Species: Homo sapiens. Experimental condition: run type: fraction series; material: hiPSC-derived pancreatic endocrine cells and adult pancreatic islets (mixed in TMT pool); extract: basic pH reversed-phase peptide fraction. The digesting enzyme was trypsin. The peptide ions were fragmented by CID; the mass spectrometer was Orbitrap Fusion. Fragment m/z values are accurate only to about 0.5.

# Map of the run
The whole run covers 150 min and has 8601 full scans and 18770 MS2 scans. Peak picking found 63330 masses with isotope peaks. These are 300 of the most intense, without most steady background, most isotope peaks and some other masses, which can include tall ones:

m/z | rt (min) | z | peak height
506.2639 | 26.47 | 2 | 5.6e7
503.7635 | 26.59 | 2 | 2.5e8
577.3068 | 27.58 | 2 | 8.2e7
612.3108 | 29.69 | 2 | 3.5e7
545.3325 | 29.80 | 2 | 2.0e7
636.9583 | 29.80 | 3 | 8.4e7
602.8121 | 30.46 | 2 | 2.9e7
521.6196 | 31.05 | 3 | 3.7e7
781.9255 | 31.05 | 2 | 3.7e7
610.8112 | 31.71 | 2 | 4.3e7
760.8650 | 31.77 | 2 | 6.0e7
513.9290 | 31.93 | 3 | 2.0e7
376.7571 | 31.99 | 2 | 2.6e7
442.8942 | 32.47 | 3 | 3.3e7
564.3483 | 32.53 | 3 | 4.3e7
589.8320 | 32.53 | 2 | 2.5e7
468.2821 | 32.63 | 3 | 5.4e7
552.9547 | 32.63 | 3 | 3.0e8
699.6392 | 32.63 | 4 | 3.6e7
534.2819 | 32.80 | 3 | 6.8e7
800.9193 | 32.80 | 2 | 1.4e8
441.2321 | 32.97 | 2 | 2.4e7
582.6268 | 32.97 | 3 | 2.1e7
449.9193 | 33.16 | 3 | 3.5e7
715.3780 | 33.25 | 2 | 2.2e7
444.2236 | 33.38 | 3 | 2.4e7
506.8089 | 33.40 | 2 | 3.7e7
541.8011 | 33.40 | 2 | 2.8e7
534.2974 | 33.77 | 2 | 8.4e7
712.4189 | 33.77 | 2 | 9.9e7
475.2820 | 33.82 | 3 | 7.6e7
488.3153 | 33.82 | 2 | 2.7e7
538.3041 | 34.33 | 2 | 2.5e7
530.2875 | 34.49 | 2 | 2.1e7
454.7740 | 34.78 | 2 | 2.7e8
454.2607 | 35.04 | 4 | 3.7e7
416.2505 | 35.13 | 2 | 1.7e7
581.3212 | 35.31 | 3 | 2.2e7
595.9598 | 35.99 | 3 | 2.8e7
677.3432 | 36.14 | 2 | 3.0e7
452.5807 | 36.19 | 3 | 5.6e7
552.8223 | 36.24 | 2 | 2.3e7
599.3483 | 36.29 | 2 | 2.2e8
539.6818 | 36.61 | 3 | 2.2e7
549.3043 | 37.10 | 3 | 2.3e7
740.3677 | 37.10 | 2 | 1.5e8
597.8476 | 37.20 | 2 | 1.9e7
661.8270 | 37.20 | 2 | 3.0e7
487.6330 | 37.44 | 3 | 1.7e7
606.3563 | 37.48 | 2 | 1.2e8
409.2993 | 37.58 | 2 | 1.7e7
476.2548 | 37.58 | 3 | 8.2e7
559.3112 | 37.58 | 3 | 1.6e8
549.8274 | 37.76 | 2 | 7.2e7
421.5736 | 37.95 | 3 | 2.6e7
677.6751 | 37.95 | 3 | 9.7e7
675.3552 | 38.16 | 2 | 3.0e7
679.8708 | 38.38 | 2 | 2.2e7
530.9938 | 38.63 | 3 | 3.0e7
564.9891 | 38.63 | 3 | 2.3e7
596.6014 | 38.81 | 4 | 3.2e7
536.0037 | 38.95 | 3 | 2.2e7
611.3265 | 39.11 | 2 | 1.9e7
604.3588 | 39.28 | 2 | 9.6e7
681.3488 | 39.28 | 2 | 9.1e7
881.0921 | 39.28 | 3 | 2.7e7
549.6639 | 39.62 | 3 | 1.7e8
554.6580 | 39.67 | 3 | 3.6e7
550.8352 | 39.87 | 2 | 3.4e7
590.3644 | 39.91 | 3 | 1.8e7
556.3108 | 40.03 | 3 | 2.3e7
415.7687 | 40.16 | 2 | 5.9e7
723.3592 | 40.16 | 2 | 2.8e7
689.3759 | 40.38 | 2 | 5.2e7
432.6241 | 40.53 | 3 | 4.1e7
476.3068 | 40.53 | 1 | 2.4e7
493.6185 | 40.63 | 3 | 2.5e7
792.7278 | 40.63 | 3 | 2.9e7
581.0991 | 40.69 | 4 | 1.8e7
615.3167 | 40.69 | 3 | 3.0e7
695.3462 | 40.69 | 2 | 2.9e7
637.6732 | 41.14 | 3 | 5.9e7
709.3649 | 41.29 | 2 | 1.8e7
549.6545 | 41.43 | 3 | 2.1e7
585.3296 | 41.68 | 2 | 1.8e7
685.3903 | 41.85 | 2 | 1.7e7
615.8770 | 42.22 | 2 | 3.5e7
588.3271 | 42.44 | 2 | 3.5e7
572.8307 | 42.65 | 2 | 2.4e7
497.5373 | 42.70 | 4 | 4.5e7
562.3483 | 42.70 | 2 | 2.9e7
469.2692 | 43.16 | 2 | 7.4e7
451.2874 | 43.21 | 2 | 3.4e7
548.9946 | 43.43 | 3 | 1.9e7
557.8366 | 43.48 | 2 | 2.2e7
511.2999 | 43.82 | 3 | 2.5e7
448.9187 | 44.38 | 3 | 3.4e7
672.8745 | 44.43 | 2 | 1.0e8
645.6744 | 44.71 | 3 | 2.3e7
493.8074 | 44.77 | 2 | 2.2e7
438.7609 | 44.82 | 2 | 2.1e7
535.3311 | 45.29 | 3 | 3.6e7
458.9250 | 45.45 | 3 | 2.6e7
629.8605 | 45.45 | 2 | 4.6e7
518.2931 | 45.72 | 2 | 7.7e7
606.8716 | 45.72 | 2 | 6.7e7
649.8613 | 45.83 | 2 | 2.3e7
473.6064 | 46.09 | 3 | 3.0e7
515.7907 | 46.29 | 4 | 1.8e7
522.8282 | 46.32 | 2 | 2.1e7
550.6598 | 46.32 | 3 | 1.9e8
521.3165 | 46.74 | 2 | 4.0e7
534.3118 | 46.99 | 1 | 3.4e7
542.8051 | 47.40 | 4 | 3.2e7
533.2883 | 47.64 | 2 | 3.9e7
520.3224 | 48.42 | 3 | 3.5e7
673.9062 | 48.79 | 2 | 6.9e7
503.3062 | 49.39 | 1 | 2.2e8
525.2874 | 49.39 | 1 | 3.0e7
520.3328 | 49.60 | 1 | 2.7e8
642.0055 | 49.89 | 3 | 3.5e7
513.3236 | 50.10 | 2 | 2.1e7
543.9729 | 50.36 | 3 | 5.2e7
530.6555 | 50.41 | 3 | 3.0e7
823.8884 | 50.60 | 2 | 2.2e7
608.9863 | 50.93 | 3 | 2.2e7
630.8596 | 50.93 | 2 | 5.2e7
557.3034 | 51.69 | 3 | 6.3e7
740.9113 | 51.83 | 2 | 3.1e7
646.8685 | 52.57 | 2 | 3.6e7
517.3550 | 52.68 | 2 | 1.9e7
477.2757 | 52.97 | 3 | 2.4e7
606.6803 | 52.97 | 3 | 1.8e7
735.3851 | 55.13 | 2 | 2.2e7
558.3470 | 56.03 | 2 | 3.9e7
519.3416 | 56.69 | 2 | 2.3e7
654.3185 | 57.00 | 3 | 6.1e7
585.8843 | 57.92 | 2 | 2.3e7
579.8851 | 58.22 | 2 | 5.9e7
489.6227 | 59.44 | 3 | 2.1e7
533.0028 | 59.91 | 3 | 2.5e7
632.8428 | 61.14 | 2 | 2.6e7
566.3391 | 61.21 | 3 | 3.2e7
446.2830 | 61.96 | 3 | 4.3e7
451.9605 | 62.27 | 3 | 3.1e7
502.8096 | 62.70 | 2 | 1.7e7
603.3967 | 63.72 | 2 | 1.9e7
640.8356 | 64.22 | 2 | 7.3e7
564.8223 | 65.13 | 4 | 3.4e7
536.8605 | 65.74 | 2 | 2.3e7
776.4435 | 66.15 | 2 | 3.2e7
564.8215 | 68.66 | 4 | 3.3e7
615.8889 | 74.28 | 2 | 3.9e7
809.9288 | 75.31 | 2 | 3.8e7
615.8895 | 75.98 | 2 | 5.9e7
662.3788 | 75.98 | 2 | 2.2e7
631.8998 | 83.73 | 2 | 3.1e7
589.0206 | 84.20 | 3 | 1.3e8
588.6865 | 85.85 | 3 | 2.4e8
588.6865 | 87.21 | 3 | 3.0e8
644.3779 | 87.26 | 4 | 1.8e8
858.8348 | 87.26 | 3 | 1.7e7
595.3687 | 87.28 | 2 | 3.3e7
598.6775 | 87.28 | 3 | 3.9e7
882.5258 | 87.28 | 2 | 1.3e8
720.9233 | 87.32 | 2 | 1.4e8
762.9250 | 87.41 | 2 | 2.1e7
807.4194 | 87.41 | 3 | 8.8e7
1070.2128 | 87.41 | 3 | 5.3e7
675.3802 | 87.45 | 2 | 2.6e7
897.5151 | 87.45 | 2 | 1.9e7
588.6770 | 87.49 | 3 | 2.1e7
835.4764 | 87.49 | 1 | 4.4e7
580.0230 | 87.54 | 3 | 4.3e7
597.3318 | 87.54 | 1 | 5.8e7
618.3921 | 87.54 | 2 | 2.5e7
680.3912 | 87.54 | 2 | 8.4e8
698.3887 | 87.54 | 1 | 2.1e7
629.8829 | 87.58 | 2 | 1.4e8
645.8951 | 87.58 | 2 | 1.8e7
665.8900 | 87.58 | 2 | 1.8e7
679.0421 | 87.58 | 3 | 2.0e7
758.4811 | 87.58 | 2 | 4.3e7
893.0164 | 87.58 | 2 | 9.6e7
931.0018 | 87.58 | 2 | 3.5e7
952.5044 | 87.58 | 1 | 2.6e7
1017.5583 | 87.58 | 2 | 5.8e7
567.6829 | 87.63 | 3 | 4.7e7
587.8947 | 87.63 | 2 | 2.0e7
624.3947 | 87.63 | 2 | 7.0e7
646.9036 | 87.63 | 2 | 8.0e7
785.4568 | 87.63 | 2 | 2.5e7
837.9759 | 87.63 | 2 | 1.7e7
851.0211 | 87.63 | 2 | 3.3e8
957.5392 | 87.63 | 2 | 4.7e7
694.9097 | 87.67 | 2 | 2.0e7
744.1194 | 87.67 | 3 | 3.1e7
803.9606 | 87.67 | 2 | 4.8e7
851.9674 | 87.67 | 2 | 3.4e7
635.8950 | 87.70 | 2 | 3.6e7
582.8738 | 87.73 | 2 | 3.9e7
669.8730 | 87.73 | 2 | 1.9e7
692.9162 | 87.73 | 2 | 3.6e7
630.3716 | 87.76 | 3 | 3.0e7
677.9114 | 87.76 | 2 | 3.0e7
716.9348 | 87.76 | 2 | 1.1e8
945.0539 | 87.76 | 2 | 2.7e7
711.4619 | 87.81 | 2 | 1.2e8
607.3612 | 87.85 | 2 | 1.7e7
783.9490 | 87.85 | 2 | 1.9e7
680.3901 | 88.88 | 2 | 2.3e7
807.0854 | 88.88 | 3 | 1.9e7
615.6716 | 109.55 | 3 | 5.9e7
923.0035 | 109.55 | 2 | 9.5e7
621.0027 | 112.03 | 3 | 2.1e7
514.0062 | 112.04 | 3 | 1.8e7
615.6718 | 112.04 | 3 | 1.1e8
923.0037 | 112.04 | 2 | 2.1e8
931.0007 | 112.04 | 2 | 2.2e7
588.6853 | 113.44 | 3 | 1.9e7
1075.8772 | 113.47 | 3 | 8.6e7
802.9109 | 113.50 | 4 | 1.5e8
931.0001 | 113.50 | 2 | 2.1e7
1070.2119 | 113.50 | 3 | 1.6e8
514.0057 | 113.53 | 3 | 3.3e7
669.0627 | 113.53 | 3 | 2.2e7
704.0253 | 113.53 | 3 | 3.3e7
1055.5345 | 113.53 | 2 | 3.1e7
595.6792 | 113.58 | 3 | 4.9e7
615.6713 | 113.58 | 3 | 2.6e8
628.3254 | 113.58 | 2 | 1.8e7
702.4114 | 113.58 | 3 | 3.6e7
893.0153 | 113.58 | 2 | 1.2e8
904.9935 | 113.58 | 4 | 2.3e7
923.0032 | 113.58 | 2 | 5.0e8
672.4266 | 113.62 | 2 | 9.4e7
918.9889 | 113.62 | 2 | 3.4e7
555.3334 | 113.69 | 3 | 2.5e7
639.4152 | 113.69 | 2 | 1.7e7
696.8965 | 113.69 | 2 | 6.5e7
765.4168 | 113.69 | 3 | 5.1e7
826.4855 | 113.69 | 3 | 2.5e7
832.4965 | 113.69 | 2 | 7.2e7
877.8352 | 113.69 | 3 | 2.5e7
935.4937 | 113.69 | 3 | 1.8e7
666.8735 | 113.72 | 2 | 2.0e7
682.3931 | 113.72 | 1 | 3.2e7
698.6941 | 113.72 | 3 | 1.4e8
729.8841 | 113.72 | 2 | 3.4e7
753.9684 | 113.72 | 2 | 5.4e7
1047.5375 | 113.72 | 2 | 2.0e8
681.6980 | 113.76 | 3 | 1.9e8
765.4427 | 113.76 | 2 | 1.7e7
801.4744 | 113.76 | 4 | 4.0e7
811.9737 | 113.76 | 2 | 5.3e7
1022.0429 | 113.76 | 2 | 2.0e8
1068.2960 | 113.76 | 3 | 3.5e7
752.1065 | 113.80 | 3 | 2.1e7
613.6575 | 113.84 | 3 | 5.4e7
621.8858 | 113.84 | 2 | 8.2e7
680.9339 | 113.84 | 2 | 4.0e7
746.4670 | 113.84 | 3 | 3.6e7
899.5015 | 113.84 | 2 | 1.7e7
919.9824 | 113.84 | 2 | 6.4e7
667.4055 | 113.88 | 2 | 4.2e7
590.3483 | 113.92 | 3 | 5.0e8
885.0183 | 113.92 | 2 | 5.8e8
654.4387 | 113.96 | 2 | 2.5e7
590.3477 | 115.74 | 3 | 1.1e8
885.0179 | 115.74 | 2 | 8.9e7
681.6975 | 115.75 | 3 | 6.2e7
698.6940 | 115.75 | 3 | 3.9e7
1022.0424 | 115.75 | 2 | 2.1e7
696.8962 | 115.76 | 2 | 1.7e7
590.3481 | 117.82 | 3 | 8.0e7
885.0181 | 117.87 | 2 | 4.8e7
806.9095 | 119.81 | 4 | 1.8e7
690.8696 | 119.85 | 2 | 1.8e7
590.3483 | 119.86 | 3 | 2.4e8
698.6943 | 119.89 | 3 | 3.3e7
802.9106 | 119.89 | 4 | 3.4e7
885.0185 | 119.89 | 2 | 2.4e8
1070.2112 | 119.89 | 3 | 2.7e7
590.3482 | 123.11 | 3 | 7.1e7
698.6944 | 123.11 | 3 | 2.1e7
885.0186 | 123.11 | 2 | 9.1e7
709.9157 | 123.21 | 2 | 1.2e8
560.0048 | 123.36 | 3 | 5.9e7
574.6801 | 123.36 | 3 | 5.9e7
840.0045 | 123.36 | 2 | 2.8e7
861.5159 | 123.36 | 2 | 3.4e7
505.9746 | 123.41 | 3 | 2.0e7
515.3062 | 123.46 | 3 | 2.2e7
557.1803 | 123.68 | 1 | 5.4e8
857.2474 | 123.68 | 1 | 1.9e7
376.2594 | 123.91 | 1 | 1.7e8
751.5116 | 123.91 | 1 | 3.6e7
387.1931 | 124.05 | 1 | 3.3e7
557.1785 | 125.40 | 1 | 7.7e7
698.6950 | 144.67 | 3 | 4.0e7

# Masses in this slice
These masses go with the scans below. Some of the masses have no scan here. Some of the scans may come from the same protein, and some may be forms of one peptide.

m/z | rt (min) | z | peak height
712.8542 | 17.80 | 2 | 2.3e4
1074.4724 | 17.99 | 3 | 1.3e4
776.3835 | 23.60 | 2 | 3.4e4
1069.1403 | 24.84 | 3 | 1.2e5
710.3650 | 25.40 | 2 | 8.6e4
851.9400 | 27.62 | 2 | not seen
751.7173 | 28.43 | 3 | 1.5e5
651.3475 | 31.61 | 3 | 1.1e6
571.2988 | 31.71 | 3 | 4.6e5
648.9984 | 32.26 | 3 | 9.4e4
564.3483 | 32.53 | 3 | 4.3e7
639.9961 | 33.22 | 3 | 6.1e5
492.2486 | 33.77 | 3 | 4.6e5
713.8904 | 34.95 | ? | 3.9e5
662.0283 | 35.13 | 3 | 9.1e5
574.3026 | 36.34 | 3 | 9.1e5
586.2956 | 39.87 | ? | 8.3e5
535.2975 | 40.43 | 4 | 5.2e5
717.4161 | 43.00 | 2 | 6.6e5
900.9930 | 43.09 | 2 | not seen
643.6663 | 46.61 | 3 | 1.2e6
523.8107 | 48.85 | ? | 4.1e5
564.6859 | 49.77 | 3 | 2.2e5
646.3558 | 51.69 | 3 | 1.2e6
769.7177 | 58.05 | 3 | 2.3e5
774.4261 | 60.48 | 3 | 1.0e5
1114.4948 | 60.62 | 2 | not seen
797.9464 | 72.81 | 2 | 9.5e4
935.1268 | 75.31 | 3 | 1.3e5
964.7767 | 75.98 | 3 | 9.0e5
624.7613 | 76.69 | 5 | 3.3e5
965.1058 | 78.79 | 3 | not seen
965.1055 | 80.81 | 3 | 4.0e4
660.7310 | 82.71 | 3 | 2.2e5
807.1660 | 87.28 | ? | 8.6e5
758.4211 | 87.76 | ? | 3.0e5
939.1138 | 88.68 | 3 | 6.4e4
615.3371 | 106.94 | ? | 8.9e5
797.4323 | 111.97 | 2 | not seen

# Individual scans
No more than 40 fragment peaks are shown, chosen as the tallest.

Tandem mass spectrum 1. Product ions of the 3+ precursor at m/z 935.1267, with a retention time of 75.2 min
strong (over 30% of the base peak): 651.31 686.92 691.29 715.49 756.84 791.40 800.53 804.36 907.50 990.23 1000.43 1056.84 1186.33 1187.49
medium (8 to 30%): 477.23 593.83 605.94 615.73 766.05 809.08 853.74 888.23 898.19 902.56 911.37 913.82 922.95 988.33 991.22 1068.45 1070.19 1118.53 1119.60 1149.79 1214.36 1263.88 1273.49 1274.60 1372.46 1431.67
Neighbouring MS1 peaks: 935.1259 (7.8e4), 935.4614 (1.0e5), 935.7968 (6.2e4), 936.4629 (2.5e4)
Peptide candidates:
#1 (+229.16)-EMEHNTVC(+57.02)AAGTSPVGEIGEEK(+229.16) (99%)
Protein: Protein SON (SON, P18583)
Marked peaks:
691.29 → y4
804.36 → y5
990.23 → y7
1186.33 → y9
593.83 → y9++
1273.49 → y10
1431.67 → y12
1070.19 → b7
615.73 → b8++
651.31 → b9++
1372.46 → b10
686.92 → b10++
715.49 → b11++
809.08 → b13++
907.50 → b15++
1000.43 → b17++
1056.84 → b18++
1149.79 → b20++
756.84 → b12-H2O++
898.19 → b15-H2O++
766.05 → b12++ or y20-H2O+++
991.22 → y7 isotope
1187.49 → y9 isotope
1274.60 → y10 isotope

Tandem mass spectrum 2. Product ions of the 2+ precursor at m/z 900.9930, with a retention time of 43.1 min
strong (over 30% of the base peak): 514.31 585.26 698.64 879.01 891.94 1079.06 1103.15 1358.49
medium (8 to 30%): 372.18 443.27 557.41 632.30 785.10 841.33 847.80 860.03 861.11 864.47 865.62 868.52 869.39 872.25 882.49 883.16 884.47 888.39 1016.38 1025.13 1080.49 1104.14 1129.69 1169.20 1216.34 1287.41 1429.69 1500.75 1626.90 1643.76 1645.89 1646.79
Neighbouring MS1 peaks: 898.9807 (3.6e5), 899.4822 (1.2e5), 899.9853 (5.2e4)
Peptide candidates:
#1 (+229.16)-AAAAALSQQQSLQER (99%)
Protein: Splicing factor Cactin (CACTIN, Q8WUQ7)
Marked peaks:
632.30 → y5
888.39 → y7
1016.38 → y8
1103.15 → y9
1216.34 → y10
1287.41 → y11
1358.49 → y12
1429.69 → y13
1500.75 → y14
372.18 → b2
443.27 → b3
514.31 → b4
585.26 → b5
698.64 → b6
1626.90 → b14
557.41 → a5
891.94 → parent-H2O++
1104.14 → y9 isotope

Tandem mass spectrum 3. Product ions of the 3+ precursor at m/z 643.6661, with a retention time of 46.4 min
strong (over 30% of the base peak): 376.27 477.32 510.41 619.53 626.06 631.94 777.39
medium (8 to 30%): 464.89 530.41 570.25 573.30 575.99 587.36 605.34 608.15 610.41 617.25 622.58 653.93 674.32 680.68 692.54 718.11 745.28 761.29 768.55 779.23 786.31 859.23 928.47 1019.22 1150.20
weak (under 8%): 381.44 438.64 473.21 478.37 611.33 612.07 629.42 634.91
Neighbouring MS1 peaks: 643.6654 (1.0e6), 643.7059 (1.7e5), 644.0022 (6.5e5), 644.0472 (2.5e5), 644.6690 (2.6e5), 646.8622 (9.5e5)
Peptide candidates:
#1 (+229.16)-TLETANC(+57.02)MSSQTK(+229.16) (99%)
Protein: Carnitine O-palmitoyltransferase 1, liver isoform (CPT1A, P50416)
Marked peaks:
376.27 → y1
477.32 → y2
605.34 → y3
692.54 → y4
779.23 → y5
573.30 → b3
674.32 → b4
745.28 → b5
859.23 → b6
510.41 → b7++
575.99 → b8++
619.53 → b9++
777.39 → b12++
587.36 → y3-H2O
610.41 → b9-H2O++
653.93 → b10-H2O++
768.55 → b12-H2O++
478.37 → y2 isotope

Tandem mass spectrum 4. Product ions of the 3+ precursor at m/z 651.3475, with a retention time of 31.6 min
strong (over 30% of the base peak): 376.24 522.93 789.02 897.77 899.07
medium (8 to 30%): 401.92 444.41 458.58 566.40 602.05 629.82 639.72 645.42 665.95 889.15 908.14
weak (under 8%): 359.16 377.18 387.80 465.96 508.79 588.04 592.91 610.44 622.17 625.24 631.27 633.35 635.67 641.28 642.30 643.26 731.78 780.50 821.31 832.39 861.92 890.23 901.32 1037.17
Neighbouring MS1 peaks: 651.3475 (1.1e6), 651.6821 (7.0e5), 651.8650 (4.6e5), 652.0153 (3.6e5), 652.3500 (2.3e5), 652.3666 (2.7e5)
Peptide candidates:
#1 (+229.16)-SK(+229.16)QLESAQMDSNR (99%)
Protein: Kinesin heavy chain isoform 5C (KIF5C, O60282)
Marked peaks:
376.24 → y3
622.17 → y5
821.31 → y7
908.14 → y8
1037.17 → y9
639.72 → y11++
401.92 → b3++
458.58 → b4++
522.93 → b5++
566.40 → b6++
602.05 → b7++
665.95 → b8++
789.02 → b10++
832.39 → b11++
889.15 → b12++
359.16 → y3-NH3
645.42 → parent-H2O+++
377.18 → y3 isotope

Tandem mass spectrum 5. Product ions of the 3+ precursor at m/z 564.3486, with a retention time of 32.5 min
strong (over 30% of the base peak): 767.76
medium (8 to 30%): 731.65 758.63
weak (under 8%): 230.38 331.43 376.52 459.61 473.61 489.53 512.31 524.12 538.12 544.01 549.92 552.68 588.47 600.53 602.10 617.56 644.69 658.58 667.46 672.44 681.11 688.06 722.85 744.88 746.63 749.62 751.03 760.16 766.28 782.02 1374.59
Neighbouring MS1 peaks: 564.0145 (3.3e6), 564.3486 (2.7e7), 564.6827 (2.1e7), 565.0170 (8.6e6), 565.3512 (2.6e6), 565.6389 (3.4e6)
Peptide candidates:
#1 (+229.16)-TQEK(+229.16)EQIK(+229.16) (99%)
Protein: Keratin, type II cytoskeletal 8 (KRT8, P05787) (or a close relative)
Marked peaks:
376.52 → y1
489.53 → y2
617.56 → y3
746.63 → y4
552.68 → y5++
681.11 → y7++
331.43 → b1
459.61 → b2
230.38 → b2++
588.47 → b3
473.61 → b4++
538.12 → b5++
602.10 → b6++
658.58 → b7++

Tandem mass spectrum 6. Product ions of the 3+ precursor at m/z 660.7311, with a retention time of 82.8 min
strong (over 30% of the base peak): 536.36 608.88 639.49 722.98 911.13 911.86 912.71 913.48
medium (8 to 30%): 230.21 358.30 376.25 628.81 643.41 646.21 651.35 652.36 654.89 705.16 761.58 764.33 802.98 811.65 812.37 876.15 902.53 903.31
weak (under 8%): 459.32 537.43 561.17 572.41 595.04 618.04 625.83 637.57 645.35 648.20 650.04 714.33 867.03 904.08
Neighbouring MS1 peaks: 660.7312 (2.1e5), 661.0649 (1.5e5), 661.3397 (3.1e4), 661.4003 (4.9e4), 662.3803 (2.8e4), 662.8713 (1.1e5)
Peptide candidates:
#1 (+229.16)-QTLSSLK(+229.16)LDC(+57.02)K(+229.16) (99%)
Protein: N-acylneuraminate cytidylyltransferase (CMAS, Q8NFW8)
Marked peaks:
376.25 → y1
536.36 → y2
651.35 → y3
764.33 → y4
618.04 → y6++
705.16 → y8++
761.58 → y9++
812.37 → y10++
459.32 → b2
230.21 → b2++
572.41 → b3
608.88 → b7++
722.98 → b9++
358.30 → b1 or y1-H2O
802.98 → b10++ or y10-H2O++
654.89 → parent-H2O+++
537.43 → y2 isotope
652.36 → y3 isotope

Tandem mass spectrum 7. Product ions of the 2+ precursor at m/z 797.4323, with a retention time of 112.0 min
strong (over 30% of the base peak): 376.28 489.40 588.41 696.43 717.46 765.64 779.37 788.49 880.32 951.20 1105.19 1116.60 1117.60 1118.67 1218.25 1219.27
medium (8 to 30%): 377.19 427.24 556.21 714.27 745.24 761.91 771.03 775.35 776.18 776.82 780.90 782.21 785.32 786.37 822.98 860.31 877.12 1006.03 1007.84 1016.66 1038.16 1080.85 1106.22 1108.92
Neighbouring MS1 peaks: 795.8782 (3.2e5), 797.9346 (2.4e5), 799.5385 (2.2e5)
Peptide candidates:
#1 (+229.16)-EQDNLM(+15.99)LEK(+229.16) (35%)
#2 other (65%)
Protein: Zinc finger SWIM domain-containing protein 8 (ZSWIM8, A7E2V4), if the peptide is right
Marked peaks:
376.28 → y1
765.64 → y4
788.49 → parent-H2O++
377.19 → y1 isotope

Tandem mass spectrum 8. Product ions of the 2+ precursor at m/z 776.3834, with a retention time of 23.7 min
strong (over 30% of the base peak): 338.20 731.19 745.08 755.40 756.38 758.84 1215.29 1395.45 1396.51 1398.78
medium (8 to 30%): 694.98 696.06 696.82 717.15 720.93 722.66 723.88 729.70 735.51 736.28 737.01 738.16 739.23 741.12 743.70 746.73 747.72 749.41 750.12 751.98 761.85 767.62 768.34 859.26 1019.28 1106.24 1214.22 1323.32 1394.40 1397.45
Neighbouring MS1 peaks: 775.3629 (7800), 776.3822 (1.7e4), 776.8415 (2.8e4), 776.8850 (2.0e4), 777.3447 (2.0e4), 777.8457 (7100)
Peptide candidates:
#1 (+229.16)-IQEQNEQDYR (45%)
#2 (+229.16)-SERDGGSERSSR (5%)
#3 other (50%)
Protein: Centrosomal protein of 152 kDa (CEP152, O94986), if the peptide is right
Marked peaks (best match):
338.20 → y2
767.62 → parent-H2O++

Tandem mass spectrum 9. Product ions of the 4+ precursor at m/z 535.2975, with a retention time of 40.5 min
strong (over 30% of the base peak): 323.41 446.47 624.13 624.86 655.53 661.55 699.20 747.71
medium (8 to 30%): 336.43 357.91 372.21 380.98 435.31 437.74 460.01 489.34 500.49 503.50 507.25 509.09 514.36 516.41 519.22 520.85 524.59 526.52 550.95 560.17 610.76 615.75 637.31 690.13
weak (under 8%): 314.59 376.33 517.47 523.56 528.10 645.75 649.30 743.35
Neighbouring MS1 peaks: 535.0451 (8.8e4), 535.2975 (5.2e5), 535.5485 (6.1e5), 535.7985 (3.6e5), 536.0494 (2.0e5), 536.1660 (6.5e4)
Peptide candidates:
#1 (+229.16)-TK(+229.16)TEISEMN(+0.98)RNISR (95%)
Protein: Keratin, type II cytoskeletal 8 (KRT8, P05787) (or a close relative)
Marked peaks:
489.34 → y4
323.41 → y5++
380.98 → y6++
446.47 → y7++
610.76 → y10++
460.01 → b4++
516.41 → b5++
560.17 → b6++
624.86 → b7++
690.13 → b8++
747.71 → b9++
655.53 → b13+++
743.35 → y6-NH3

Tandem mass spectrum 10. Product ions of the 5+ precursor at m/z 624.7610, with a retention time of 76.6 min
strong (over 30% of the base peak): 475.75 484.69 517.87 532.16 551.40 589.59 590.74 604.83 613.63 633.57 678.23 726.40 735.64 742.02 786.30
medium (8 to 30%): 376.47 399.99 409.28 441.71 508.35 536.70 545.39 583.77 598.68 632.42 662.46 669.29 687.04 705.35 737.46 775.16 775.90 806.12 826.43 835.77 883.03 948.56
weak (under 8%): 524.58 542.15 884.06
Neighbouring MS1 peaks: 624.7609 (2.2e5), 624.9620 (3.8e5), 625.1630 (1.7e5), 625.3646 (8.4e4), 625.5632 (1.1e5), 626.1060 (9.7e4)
Peptide candidates:
#1 (+229.16)-R(+0.98)SPSK(+229.16)PLPEVTDEYK(+229.16)NDVK(+229.16) (35%)
#2 (+229.16)-RSPSK(+229.16)PLPEVTDEYK(+229.16)N(+0.98)DVK(+229.16) (15%)
#3 other (50%)
Protein: Lupus La protein (SSB, P05455), if the peptide is right
Marked peaks (best match):
376.47 → y1
508.35 → b5++
613.63 → b7++
726.40 → b9++
484.69 → b9+++
775.90 → b10++
517.87 → b10+++

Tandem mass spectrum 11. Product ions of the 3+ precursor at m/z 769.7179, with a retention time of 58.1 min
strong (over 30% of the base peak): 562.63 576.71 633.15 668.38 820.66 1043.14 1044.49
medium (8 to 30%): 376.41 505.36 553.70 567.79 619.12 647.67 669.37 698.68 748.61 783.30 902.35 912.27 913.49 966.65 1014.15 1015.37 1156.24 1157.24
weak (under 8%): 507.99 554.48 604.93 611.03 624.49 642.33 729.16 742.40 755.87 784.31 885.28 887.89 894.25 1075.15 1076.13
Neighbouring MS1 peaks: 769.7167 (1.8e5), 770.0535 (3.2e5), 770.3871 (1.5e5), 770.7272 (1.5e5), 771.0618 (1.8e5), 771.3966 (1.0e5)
Peptide candidates:
#1 (+229.16)-AVNQENEHLMEDYEK(+229.16) (99%)
Protein: Alpha-actinin-4 (ACTN4, O43707)
Marked peaks:
505.36 → y2
668.38 → y3
783.30 → y4
912.27 → y5
1043.14 → y6
1156.24 → y7
647.67 → y8++
642.33 → b4
885.28 → b6
1014.15 → b7
576.71 → b8++
633.15 → b9++
698.68 → b10++
820.66 → b12++
902.35 → b13++
966.65 → b14++
894.25 → y5-H2O
669.37 → y3 isotope
784.31 → y4 isotope
1157.24 → y7 isotope

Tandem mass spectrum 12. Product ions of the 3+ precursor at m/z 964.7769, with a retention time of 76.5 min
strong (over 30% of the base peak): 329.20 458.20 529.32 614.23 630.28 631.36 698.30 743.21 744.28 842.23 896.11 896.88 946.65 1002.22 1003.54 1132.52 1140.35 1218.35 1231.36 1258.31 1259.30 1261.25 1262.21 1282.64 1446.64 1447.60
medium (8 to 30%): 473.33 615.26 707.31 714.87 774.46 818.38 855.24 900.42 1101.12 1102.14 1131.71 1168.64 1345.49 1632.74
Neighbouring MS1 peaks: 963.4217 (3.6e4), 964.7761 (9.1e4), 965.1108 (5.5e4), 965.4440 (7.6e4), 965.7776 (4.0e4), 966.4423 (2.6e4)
Peptide candidates:
#1 (+229.16)-GIETPQC(+57.02)DQSTGQC(+57.02)VC(+57.02)VEGVEGPR (99%)
Protein: Laminin subunit beta-1 (LAMB1, P07942)
Marked peaks:
329.20 → y3
458.20 → y4
614.23 → y6
743.21 → y7
842.23 → y8
1002.22 → y9
1261.25 → y11
774.46 → y14++
529.32 → b3
630.28 → b4
855.24 → b6
1258.31 → b9
1345.49 → b10
896.88 → b14++
1140.35 → b18++
1168.64 → b19++
1218.35 → b20++
1282.64 → b21++
714.87 → y13-H2O++
1446.64 → y13 or b11
615.26 → y6 isotope
631.36 → b4 isotope
744.28 → y7 isotope
1259.30 → b9 isotope
1262.21 → y11 isotope

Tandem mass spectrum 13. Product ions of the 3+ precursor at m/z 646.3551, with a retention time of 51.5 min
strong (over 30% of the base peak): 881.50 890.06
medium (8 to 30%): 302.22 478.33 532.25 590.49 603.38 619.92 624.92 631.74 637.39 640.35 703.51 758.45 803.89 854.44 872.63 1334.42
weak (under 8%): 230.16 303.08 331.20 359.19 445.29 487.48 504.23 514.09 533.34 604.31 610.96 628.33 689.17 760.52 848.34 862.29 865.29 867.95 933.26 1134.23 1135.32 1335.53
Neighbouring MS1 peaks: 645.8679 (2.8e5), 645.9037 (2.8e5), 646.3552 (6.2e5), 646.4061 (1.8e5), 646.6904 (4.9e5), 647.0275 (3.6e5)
Peptide candidates:
#1 (+229.16)-TSNPENTVFDAK(+229.16)R (98%)
Protein: Endoplasmic reticulum chaperone BiP (HSPA5, P11021)
Marked peaks:
603.38 → y3
302.22 → y3++
865.29 → y5
590.49 → y8++
760.52 → y11++
803.89 → y12++
331.20 → b1
758.45 → b5
487.48 → b7++
1334.42 → b10
881.50 → b12++
848.34 → y5-NH3
854.44 → b6-H2O
478.33 → b7-H2O++
504.23 → a3
532.25 → y2 or b3
703.51 → y10++ or b11++
640.35 → parent-H2O+++
1335.53 → b10 isotope

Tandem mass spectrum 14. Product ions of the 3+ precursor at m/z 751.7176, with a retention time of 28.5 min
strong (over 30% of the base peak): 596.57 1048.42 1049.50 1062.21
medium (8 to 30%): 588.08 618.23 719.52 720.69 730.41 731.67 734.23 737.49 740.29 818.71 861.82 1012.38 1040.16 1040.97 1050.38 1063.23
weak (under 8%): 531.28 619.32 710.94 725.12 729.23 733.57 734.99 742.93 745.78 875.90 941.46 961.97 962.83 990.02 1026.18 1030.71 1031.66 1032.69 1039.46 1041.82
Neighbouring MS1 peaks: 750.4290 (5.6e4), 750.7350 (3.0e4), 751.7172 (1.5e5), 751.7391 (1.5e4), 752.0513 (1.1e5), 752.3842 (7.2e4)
Peptide candidates:
#1 (+229.16)-TAESESLDSK(+229.16)ENNNTR (90%)
Protein: Poly(ADP-ribose) glycohydrolase (PARG, Q86W56)
Marked peaks:
596.57 → y8++
861.82 → y13++
961.97 → y15++
531.28 → b3
1062.21 → b8
1040.16 → b15++
618.23 → y5 or b4
818.71 → b11++ or y12++
1063.23 → b8 isotope

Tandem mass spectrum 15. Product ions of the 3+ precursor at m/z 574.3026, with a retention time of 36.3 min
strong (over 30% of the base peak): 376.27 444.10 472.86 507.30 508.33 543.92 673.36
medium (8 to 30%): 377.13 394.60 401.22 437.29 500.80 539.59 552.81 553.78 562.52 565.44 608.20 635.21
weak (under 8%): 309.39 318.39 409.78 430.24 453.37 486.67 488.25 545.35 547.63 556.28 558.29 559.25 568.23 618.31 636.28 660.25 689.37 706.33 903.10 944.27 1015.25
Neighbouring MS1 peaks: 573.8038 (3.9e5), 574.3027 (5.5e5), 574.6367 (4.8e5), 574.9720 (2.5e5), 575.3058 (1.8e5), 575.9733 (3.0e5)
Peptide candidates:
#1 (+229.16)-QQEEEAAAQMK(+229.16) (99%)
Protein: Regulator of nonsense transcripts 2 (UPF2, Q9HAU5)
Marked peaks:
376.27 → y1
507.30 → y2
635.21 → y3
706.33 → y4
437.29 → b5++
944.27 → b6
472.86 → b6++
1015.25 → b7
508.33 → b7++
543.92 → b8++
608.20 → b9++
673.36 → b10++
689.37 → y4-NH3
377.13 → y1 isotope
636.28 → y3 isotope

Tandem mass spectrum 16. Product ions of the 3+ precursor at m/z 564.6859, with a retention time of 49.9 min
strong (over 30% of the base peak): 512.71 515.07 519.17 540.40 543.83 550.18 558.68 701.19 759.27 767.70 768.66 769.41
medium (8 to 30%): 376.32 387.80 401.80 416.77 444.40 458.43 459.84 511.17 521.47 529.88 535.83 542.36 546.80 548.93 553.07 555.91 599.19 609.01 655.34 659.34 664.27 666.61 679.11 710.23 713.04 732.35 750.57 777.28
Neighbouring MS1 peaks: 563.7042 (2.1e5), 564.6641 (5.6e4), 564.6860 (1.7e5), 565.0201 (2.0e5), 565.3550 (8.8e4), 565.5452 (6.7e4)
Peptide candidates:
#1 (+229.16)-SK(+229.16)QILSTTTVR (99%)
Protein: Vesicular glutamate transporter 2 (SLC17A6, Q9P2U8)
Marked peaks:
664.27 → y6
777.28 → y7
401.80 → b3++
515.07 → b5++
609.01 → b7++
659.34 → b8++
710.23 → b9++

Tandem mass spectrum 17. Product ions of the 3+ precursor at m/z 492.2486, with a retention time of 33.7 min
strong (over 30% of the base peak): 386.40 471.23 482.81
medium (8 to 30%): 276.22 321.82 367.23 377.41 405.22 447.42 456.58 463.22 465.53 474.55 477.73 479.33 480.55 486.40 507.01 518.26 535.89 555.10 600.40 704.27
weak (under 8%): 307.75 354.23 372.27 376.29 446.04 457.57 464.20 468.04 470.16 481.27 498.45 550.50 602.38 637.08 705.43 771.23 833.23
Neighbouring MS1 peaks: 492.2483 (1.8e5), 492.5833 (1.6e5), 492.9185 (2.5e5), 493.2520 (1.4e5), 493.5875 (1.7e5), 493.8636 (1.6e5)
Peptide candidates:
#1 (+229.16)-HM(+15.99)QEWLETR (99%)
Protein: Acylphosphatase-1 (ACYP1, P07311)
Marked peaks:
276.22 → y2
405.22 → y3
518.26 → y4
704.27 → y5
481.27 → y7++
555.10 → y8++
367.23 → b1
321.82 → b3++
771.23 → b4
386.40 → b4++
479.33 → b5++
535.89 → b6++
600.40 → b7++
377.41 → b4-H2O++
705.43 → y5 isotope

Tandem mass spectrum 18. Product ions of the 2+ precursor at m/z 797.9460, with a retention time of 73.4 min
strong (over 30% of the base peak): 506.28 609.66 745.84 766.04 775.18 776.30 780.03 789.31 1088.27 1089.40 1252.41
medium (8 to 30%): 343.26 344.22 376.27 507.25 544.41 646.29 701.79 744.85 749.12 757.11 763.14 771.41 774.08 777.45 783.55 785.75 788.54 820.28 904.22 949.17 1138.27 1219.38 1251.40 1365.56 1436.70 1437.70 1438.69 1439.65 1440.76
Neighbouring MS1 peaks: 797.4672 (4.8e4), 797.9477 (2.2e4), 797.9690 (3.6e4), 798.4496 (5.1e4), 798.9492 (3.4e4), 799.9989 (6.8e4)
Peptide candidates:
#1 (+229.16)-NLSFEEGNVK(+229.16) (99%)
Protein: AT-rich interactive domain-containing protein 2 (ARID2, Q68CP9)
Marked peaks:
376.27 → y1
646.29 → y4
775.18 → y5
904.22 → y6
1138.27 → y8
1251.40 → y9
544.41 → b3
820.28 → b5
949.17 → b6
1219.38 → b9
788.54 → parent-H2O++

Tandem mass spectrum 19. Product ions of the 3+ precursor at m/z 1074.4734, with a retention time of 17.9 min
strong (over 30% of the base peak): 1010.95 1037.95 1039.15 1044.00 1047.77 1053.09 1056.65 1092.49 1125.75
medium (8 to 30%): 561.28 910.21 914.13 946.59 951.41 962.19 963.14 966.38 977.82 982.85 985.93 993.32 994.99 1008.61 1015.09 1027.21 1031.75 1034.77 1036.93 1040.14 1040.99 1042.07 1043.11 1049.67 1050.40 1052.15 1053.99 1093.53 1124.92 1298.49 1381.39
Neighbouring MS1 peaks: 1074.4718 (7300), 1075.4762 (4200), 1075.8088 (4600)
Peptide candidates:
#1 (+229.16)-QSSYSQQPYNNQGQQQN(+0.98)M(+15.99)ESSGSQGGR (10%)
#2 (+229.16)-QSSYSQQPYNN(+0.98)QGQQQNM(+15.99)ESSGSQGGR (10%)
#3 (+229.16)-QSSYSQQPYN(+0.98)NQGQQQNM(+15.99)ESSGSQGGR (10%)
#4 (+229.16)-QSSYSQQPYNNQGQ(+0.98)QQNM(+15.99)ESSGSQGGR (5%)
#5 other (65%)
Protein: TATA-binding protein-associated factor 2N (TAF15, Q92804), if the peptide is right
Marked peaks (best match):
561.28 → y6
1010.95 → y10
962.19 → y18++
1044.00 → y19++
1092.49 → y20++
910.21 → b6
1298.49 → b9
993.32 → y10-H2O
1034.77 → y19-H2O++

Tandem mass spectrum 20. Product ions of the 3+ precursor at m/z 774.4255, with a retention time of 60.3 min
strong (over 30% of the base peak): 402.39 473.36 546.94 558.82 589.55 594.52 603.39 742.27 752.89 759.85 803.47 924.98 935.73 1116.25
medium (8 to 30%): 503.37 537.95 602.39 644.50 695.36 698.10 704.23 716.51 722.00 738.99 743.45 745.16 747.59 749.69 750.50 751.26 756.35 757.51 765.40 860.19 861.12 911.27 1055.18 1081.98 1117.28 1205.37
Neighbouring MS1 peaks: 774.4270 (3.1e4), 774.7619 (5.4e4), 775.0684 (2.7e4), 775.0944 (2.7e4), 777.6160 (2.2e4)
Peptide candidates:
#1 (+229.16)-TK(+229.16)DMASLPSESNEPK(+229.16) (99%)
Protein: SEC23-interacting protein (SEC23IP, Q9Y6Y8)
Marked peaks:
473.36 → y2
602.39 → y3
716.51 → y4
558.82 → y8++
503.37 → b5++
546.94 → b6++
603.39 → b7++
695.36 → b9++
924.98 → b13++
594.52 → b7-H2O++
402.39 → b3++ or y5++
759.85 → y12++ or b10++
803.47 → y5 or b3

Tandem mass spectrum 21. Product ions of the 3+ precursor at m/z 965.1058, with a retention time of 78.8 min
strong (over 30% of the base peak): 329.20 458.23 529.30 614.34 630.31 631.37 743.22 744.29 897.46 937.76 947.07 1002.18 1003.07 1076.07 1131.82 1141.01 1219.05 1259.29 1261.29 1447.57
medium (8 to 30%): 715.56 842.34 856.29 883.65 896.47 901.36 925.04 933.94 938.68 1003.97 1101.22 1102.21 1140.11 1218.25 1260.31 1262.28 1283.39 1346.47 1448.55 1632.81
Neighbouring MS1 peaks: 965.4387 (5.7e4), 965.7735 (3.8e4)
Against scan 12, this peptide measures about 0.99 Da heavier. Recurring here: scan 12's b20++, y3, y4, y6, y7, y8, y9 and y11.
Peptide candidates:
#1 (+229.16)-GIETPQ(+0.98)C(+57.02)DQSTGQC(+57.02)VC(+57.02)VEGVEGPR (70%)
#2 (+229.16)-GIETPQC(+57.02)DQ(+0.98)STGQC(+57.02)VC(+57.02)VEGVEGPR (10%)
#3 (+229.16)-GIETPQC(+57.02)DQSTGQ(+0.98)C(+57.02)VC(+57.02)VEGVEGPR (10%)
Protein: Laminin subunit beta-1 (LAMB1, P07942)
Marked peaks (best match):
329.20 → y3
458.23 → y4
614.34 → y6
743.22 → y7
842.34 → y8
1002.18 → y9
1101.22 → y10
1261.29 → y11
529.30 → b3
630.31 → b4
856.29 → b6
1259.29 → b9
1346.47 → b10
1447.57 → b11
1632.81 → b13
1076.07 → b17++
1218.25 → b20++
1283.39 → b21++
631.37 → b4 isotope
744.29 → y7 isotope
1003.07 → y9 isotope
1102.21 → y10 isotope
1260.31 → b9 isotope
1262.28 → y11 isotope
1448.55 → b11 isotope

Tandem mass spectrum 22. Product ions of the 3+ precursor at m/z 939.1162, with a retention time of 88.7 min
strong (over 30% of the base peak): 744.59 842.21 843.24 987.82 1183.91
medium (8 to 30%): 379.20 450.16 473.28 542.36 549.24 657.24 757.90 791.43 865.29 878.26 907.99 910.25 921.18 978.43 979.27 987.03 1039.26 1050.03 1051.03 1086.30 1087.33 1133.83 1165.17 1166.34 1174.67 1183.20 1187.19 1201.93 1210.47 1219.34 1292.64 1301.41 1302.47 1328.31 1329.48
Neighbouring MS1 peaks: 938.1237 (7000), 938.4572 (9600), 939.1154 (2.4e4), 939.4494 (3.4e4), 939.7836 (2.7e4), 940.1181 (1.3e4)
Peptide candidates:
#1 (+229.16)-NVVDGQPFTNWYDN(+0.98)GSNQVAFGR (90%)
Protein: Pancreatic alpha-amylase (AMY2A, P04746) (or a close relative)
Marked peaks:
379.20 → y3
450.16 → y4
549.24 → y5
791.43 → y7
878.26 → y8
1050.03 → y10
1165.17 → y11
1328.31 → y12
757.90 → y13++
865.29 → y15++
987.82 → y17++
657.24 → b4
842.21 → b6
1086.30 → b8
1301.41 → b10
744.59 → b11++
1133.83 → b18++
1183.91 → b19++
1219.34 → b20++
1292.64 → b21++
978.43 → y17-H2O++
921.18 → b7-H2O
1187.19 → y21++ or b9
843.24 → b6 isotope
1051.03 → y10 isotope
1087.33 → b8 isotope

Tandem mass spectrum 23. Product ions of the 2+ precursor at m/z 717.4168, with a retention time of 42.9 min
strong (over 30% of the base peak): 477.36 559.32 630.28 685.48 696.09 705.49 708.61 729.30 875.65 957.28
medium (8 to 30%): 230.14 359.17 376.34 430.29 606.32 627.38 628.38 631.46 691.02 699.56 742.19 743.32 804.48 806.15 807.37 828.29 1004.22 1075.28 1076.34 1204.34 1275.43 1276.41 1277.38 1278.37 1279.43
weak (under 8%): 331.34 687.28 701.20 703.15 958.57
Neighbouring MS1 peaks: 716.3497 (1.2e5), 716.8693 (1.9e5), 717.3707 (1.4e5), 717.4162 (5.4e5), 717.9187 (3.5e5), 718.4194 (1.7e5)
Peptide candidates:
#1 (+229.16)-EAEAVVETK(+229.16) (99%)
Protein: Peptidyl-glycine alpha-amidating monooxygenase (PAM, P19021)
Marked peaks:
376.34 → y1
477.36 → y2
606.32 → y3
705.49 → y4
804.48 → y5
875.65 → y6
359.17 → b1
430.29 → b2
559.32 → b3
630.28 → b4
729.30 → b5
828.29 → b6
957.28 → b7
687.28 → y4-H2O
331.34 → a1
701.20 → a5
708.61 → parent-H2O++
631.46 → b4 isotope

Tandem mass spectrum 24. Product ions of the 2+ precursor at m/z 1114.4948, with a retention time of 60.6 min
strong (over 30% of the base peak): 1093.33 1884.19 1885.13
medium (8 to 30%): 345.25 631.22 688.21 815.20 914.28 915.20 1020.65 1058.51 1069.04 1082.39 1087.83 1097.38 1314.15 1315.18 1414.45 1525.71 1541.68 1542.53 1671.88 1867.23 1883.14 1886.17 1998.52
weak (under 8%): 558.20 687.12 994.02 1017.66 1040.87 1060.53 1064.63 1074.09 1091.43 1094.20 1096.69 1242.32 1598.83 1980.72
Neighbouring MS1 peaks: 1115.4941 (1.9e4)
Peptide candidates:
#1 (+229.16)-N(+0.98)NVEQVC(+57.02)C(+57.02)SFEC(+57.02)QPAR (90%)
#2 (+229.16)-NN(+0.98)VEQVC(+57.02)C(+57.02)SFEC(+57.02)QPAR (5%)
Protein: Collagen alpha-1(VI) chain (COL6A1, P12109)
Marked peaks (best match):
631.22 → y5
1541.68 → y12
1884.19 → y15
345.25 → b1
558.20 → b3
687.12 → b4
815.20 → b5
914.28 → b6
915.20 → b6 isotope
1885.13 → y15 isotope

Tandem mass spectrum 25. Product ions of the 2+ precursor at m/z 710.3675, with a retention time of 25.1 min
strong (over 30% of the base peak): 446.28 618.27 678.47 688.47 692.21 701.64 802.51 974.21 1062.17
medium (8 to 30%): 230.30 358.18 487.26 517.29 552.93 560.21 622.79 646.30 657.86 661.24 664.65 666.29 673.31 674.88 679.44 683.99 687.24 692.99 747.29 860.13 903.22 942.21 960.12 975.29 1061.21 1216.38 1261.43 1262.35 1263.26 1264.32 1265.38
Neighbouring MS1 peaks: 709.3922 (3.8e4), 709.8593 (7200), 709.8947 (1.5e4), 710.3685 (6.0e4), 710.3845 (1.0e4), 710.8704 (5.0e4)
Peptide candidates:
#1 (+229.16)-TN(+0.98)NLETGPSTR (95%)
Protein: Villin-1 (VIL1, P09327)
Marked peaks:
517.29 → y5
618.27 → y6
747.29 → y7
974.21 → y9
446.28 → b2
560.21 → b3
673.31 → b4
802.51 → b5
903.22 → b6
701.64 → parent-H2O++
975.29 → y9 isotope

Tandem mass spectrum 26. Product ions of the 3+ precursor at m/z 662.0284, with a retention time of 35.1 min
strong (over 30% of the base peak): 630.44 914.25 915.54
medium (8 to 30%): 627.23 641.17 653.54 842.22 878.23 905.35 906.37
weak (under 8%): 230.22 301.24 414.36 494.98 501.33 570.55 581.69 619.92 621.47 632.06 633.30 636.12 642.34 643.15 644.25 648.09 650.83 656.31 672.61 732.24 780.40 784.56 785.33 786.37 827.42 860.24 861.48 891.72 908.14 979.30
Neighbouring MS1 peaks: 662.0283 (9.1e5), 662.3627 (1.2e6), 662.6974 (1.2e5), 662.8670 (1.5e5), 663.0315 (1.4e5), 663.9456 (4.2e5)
Peptide candidates:
#1 (+229.16)-ALSC(+57.02)AQQAQRPQLQR (99%)
Protein: Tonsoku-like protein (TONSL, Q96HA7)
Marked peaks:
641.17 → y5
627.23 → y10++
301.24 → b1
501.33 → b3
732.24 → b5
860.24 → b6
905.35 → b14++
653.54 → y11-H2O++ or y11-NH3++
842.22 → y14++ or b6-H2O
642.34 → y5 isotope

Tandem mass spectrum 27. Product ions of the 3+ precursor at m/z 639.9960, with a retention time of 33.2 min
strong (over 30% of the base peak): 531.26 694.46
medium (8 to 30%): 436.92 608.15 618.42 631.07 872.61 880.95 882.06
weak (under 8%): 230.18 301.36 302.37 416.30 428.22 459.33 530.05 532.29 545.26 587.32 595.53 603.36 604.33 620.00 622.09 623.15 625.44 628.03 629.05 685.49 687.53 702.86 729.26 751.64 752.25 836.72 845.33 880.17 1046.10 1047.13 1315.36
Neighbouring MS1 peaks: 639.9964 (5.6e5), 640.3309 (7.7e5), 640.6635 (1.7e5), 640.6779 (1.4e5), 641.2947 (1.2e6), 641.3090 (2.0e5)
Peptide candidates:
#1 (+229.16)-ADDPTMGEGPDK(+229.16)AR (99%)
Protein: Syntaxin-binding protein 1 (STXBP1, P61764)
Marked peaks:
603.36 → y3
302.37 → y3++
436.92 → y6++
530.05 → y8++
595.53 → y9++
694.46 → y11++
301.36 → b1
416.30 → b2
531.26 → b3
729.26 → b5
459.33 → b7++
685.49 → y11-H2O++
872.61 → y6 or b13++
532.29 → b3 isotope
604.33 → y3 isotope

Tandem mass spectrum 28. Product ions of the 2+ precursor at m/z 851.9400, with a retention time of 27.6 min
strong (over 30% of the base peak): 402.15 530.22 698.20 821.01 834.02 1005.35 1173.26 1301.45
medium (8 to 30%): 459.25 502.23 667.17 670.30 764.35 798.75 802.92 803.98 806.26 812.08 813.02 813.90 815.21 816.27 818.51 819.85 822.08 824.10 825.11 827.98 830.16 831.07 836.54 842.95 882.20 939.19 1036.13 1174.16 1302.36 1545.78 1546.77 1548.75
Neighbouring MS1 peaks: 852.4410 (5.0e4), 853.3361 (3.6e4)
Peptide candidates:
#1 (+229.16)-GDGAPAPSGPPPPGSGR (90%)
Protein: Receptor expression-enhancing protein 1 (REEP1, Q9H902)
Marked peaks:
667.17 → y7
764.35 → y8
821.01 → y9
1005.35 → y11
1173.26 → y13
1301.45 → y15
402.15 → b2
459.25 → b3
530.22 → b4
698.20 → b6
882.20 → b8
939.19 → b9
1036.13 → b10
502.23 → a4
670.30 → a6
842.95 → parent-H2O++
822.08 → y9 isotope
1174.16 → y13 isotope
1302.36 → y15 isotope

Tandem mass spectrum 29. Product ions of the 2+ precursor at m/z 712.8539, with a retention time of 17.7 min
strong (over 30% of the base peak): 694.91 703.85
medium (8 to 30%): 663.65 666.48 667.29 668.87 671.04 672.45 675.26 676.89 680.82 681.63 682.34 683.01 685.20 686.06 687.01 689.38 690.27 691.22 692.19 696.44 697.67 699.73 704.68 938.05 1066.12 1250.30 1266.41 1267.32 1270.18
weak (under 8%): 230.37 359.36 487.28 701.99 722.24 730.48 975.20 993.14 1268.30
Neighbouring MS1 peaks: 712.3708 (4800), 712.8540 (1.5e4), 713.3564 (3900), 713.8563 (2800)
Peptide candidates:
#1 (+229.16)-EGATSC(+57.02)SASGIR (90%)
Protein: Zinc finger SWIM domain-containing protein 8 (ZSWIM8, A7E2V4)
Marked peaks:
359.36 → b1
487.28 → b3
675.26 → b5
975.20 → b8-H2O
703.85 → parent-H2O++

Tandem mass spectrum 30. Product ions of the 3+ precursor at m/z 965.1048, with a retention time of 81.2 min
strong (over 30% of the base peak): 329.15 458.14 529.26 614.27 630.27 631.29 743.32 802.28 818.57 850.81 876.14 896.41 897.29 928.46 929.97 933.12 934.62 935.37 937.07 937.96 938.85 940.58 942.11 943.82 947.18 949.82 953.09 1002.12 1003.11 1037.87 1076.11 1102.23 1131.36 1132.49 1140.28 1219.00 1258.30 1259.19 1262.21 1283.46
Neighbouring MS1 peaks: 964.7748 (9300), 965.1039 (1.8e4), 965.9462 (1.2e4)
Peptide candidates:
#1 (+229.16)-GIETPQ(+0.98)C(+57.02)DQSTGQC(+57.02)VC(+57.02)VEGVEGPR (40%)
#2 (+229.16)-GIETPQC(+57.02)DQSTGQ(+0.98)C(+57.02)VC(+57.02)VEGVEGPR (20%)
#3 (+229.16)-GIETPQC(+57.02)DQ(+0.98)STGQC(+57.02)VC(+57.02)VEGVEGPR (10%)
#4 other (30%)
Protein: Laminin subunit beta-1 (LAMB1, P07942), if the peptide is right
Marked peaks (best match):
329.15 → y3
458.14 → y4
614.27 → y6
743.32 → y7
1132.49 → y20++
529.26 → b3
630.27 → b4
897.29 → b14++
1076.11 → b17++
1140.28 → b18++
1219.00 → b20++
1283.46 → b21++
1131.36 → b8 or b18-H2O++
631.29 → b4 isotope

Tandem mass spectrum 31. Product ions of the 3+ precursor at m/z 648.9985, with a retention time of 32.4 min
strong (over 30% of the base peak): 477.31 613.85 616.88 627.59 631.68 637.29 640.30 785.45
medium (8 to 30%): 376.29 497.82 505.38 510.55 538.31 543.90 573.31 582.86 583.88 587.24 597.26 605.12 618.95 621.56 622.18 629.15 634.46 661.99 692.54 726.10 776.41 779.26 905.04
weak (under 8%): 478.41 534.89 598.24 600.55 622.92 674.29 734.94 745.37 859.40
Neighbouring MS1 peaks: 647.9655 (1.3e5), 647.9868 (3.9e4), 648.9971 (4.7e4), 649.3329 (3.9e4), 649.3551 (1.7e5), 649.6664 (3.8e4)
Compared with scan 3, this peptide measures about 16.00 Da heavier. The peaks in common include scan 3's b3, b5, b6, b7++, y1 and y2. Moved by the same mass, divided by the ion's charge: scan 3's b8++ to 583.88, b9++ to 627.59, b12++ to 785.45.
Peptide candidates:
#1 (+229.16)-TLETANC(+57.02)M(+15.99)SSQTK(+229.16) (99%)
Protein: Carnitine O-palmitoyltransferase 1, liver isoform (CPT1A, P50416)
Marked peaks:
376.29 → y1
477.31 → y2
543.90 → y7++
573.31 → b3
745.37 → b5
859.40 → b6
510.55 → b7++
583.88 → b8++
627.59 → b9++
734.94 → b11++
785.45 → b12++
534.89 → y7-H2O++
661.99 → b10-H2O++
776.41 → b12-H2O++
478.41 → y2 isotope

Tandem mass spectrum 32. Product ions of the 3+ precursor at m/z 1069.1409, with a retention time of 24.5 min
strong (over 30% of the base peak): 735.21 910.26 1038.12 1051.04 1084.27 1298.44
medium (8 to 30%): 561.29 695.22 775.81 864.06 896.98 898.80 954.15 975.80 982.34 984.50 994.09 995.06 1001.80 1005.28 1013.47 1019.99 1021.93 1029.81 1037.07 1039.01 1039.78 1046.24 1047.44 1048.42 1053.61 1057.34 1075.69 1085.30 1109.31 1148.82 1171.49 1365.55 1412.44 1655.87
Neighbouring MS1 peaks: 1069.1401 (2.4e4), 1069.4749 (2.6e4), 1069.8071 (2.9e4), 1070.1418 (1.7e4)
Peptide candidates:
#1 (+229.16)-QSSYSQQPYNN(+0.98)QGQQQNMESSGSQGGR (20%)
#2 (+229.16)-QSSYSQQPYN(+0.98)NQGQQQNMESSGSQGGR (20%)
#3 (+229.16)-QSSYSQQPYNNQGQQQN(+0.98)MESSGSQGGR (15%)
#4 (+229.16)-QSSYSQQPYNNQ(+0.98)GQQQNMESSGSQGGR (10%)
#5 other (35%)
Protein: TATA-binding protein-associated factor 2N (TAF15, Q92804), if the peptide is right
Marked peaks (best match):
561.29 → y6
735.21 → y8
864.06 → y9
995.06 → y10
1109.31 → y11
1365.55 → y13
775.81 → y15++
954.15 → y18++
1084.27 → y20++
1148.82 → y21++
695.22 → b4
910.26 → b6
1038.12 → b7
1298.44 → b9
1412.44 → b10
1171.49 → b18++
975.80 → b15-H2O++
1039.78 → b16-H2O++
1039.01 → b7 isotope

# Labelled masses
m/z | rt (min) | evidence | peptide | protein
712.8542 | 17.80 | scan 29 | (+229.16)-EGATSC(+57.02)SASGIR | ZSWIM8
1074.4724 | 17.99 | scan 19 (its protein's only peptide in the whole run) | (+229.16)-QSSYSQQPYNNQGQQQN(+0.98)M(+15.99)ESSGSQGGR (only a guess) | TAF15, if the peptide is right (rests on one peptide)
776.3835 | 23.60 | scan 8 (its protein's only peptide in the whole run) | (+229.16)-IQEQNEQDYR (only a guess) | CEP152, if the peptide is right (rests on one peptide)
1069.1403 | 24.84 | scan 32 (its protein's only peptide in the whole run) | (+229.16)-QSSYSQQPYNN(+0.98)QGQQQNMESSGSQGGR (only a guess) | TAF15, if the peptide is right (rests on one peptide)
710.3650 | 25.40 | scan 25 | (+229.16)-TN(+0.98)NLETGPSTR | VIL1
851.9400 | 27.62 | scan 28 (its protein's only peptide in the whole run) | (+229.16)-GDGAPAPSGPPPPGSGR | REEP1 (rests on one peptide)
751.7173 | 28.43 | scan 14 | (+229.16)-TAESESLDSK(+229.16)ENNNTR | PARG
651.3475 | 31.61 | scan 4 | (+229.16)-SK(+229.16)QLESAQMDSNR | KIF5C
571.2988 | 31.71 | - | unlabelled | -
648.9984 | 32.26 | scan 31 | (+229.16)-TLETANC(+57.02)M(+15.99)SSQTK(+229.16) | CPT1A
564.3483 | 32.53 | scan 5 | (+229.16)-TQEK(+229.16)EQIK(+229.16) | KRT8 (or a close relative)
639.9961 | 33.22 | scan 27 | (+229.16)-ADDPTMGEGPDK(+229.16)AR | STXBP1
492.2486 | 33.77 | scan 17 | (+229.16)-HM(+15.99)QEWLETR | ACYP1
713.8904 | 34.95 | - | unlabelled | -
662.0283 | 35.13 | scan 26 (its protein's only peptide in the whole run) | (+229.16)-ALSC(+57.02)AQQAQRPQLQR | TONSL (rests on one peptide)
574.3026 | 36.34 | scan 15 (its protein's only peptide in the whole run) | (+229.16)-QQEEEAAAQMK(+229.16) | UPF2 (rests on one peptide)
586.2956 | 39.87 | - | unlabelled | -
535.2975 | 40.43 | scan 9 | (+229.16)-TK(+229.16)TEISEMN(+0.98)RNISR | KRT8 (or a close relative)
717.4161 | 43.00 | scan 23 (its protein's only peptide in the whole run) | (+229.16)-EAEAVVETK(+229.16) | PAM (rests on one peptide)
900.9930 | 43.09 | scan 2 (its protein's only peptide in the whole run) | (+229.16)-AAAAALSQQQSLQER | CACTIN (rests on one peptide)
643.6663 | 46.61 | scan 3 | (+229.16)-TLETANC(+57.02)MSSQTK(+229.16) | CPT1A
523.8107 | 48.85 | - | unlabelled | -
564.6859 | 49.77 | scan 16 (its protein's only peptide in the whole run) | (+229.16)-SK(+229.16)QILSTTTVR | SLC17A6 (rests on one peptide)
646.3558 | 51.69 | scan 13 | (+229.16)-TSNPENTVFDAK(+229.16)R | HSPA5
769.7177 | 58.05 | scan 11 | (+229.16)-AVNQENEHLMEDYEK(+229.16) | ACTN4
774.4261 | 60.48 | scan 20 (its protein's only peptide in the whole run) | (+229.16)-TK(+229.16)DMASLPSESNEPK(+229.16) | SEC23IP (rests on one peptide)
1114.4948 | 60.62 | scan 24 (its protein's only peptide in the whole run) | (+229.16)-N(+0.98)NVEQVC(+57.02)C(+57.02)SFEC(+57.02)QPAR (site uncertain) | COL6A1 (rests on one peptide)
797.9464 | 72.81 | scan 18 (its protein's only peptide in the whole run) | (+229.16)-NLSFEEGNVK(+229.16) | ARID2 (rests on one peptide)
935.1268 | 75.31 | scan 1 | (+229.16)-EMEHNTVC(+57.02)AAGTSPVGEIGEEK(+229.16) | SON
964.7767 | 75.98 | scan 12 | (+229.16)-GIETPQC(+57.02)DQSTGQC(+57.02)VC(+57.02)VEGVEGPR | LAMB1
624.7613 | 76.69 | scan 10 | (+229.16)-R(+0.98)SPSK(+229.16)PLPEVTDEYK(+229.16)NDVK(+229.16) (only a guess) | SSB, if the peptide is right
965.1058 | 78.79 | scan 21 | (+229.16)-GIETPQ(+0.98)C(+57.02)DQSTGQC(+57.02)VC(+57.02)VEGVEGPR (site uncertain) | LAMB1
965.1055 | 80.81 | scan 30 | (+229.16)-GIETPQ(+0.98)C(+57.02)DQSTGQC(+57.02)VC(+57.02)VEGVEGPR (only a guess) | LAMB1, if the peptide is right
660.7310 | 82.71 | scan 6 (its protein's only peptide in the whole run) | (+229.16)-QTLSSLK(+229.16)LDC(+57.02)K(+229.16) | CMAS (rests on one peptide)
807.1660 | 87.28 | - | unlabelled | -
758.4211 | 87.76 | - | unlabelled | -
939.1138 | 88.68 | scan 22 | (+229.16)-NVVDGQPFTNWYDN(+0.98)GSNQVAFGR | AMY2A (or a close relative)
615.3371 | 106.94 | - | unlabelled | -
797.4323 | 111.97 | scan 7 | (+229.16)-EQDNLM(+15.99)LEK(+229.16) (only a guess) | ZSWIM8, if the peptide is right

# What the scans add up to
- Scans 5 and 9: 2 peptides of Keratin, type II cytoskeletal 8 (KRT8, P05787). These scans cover residues 89-96 and 303-316 of its 483 residues.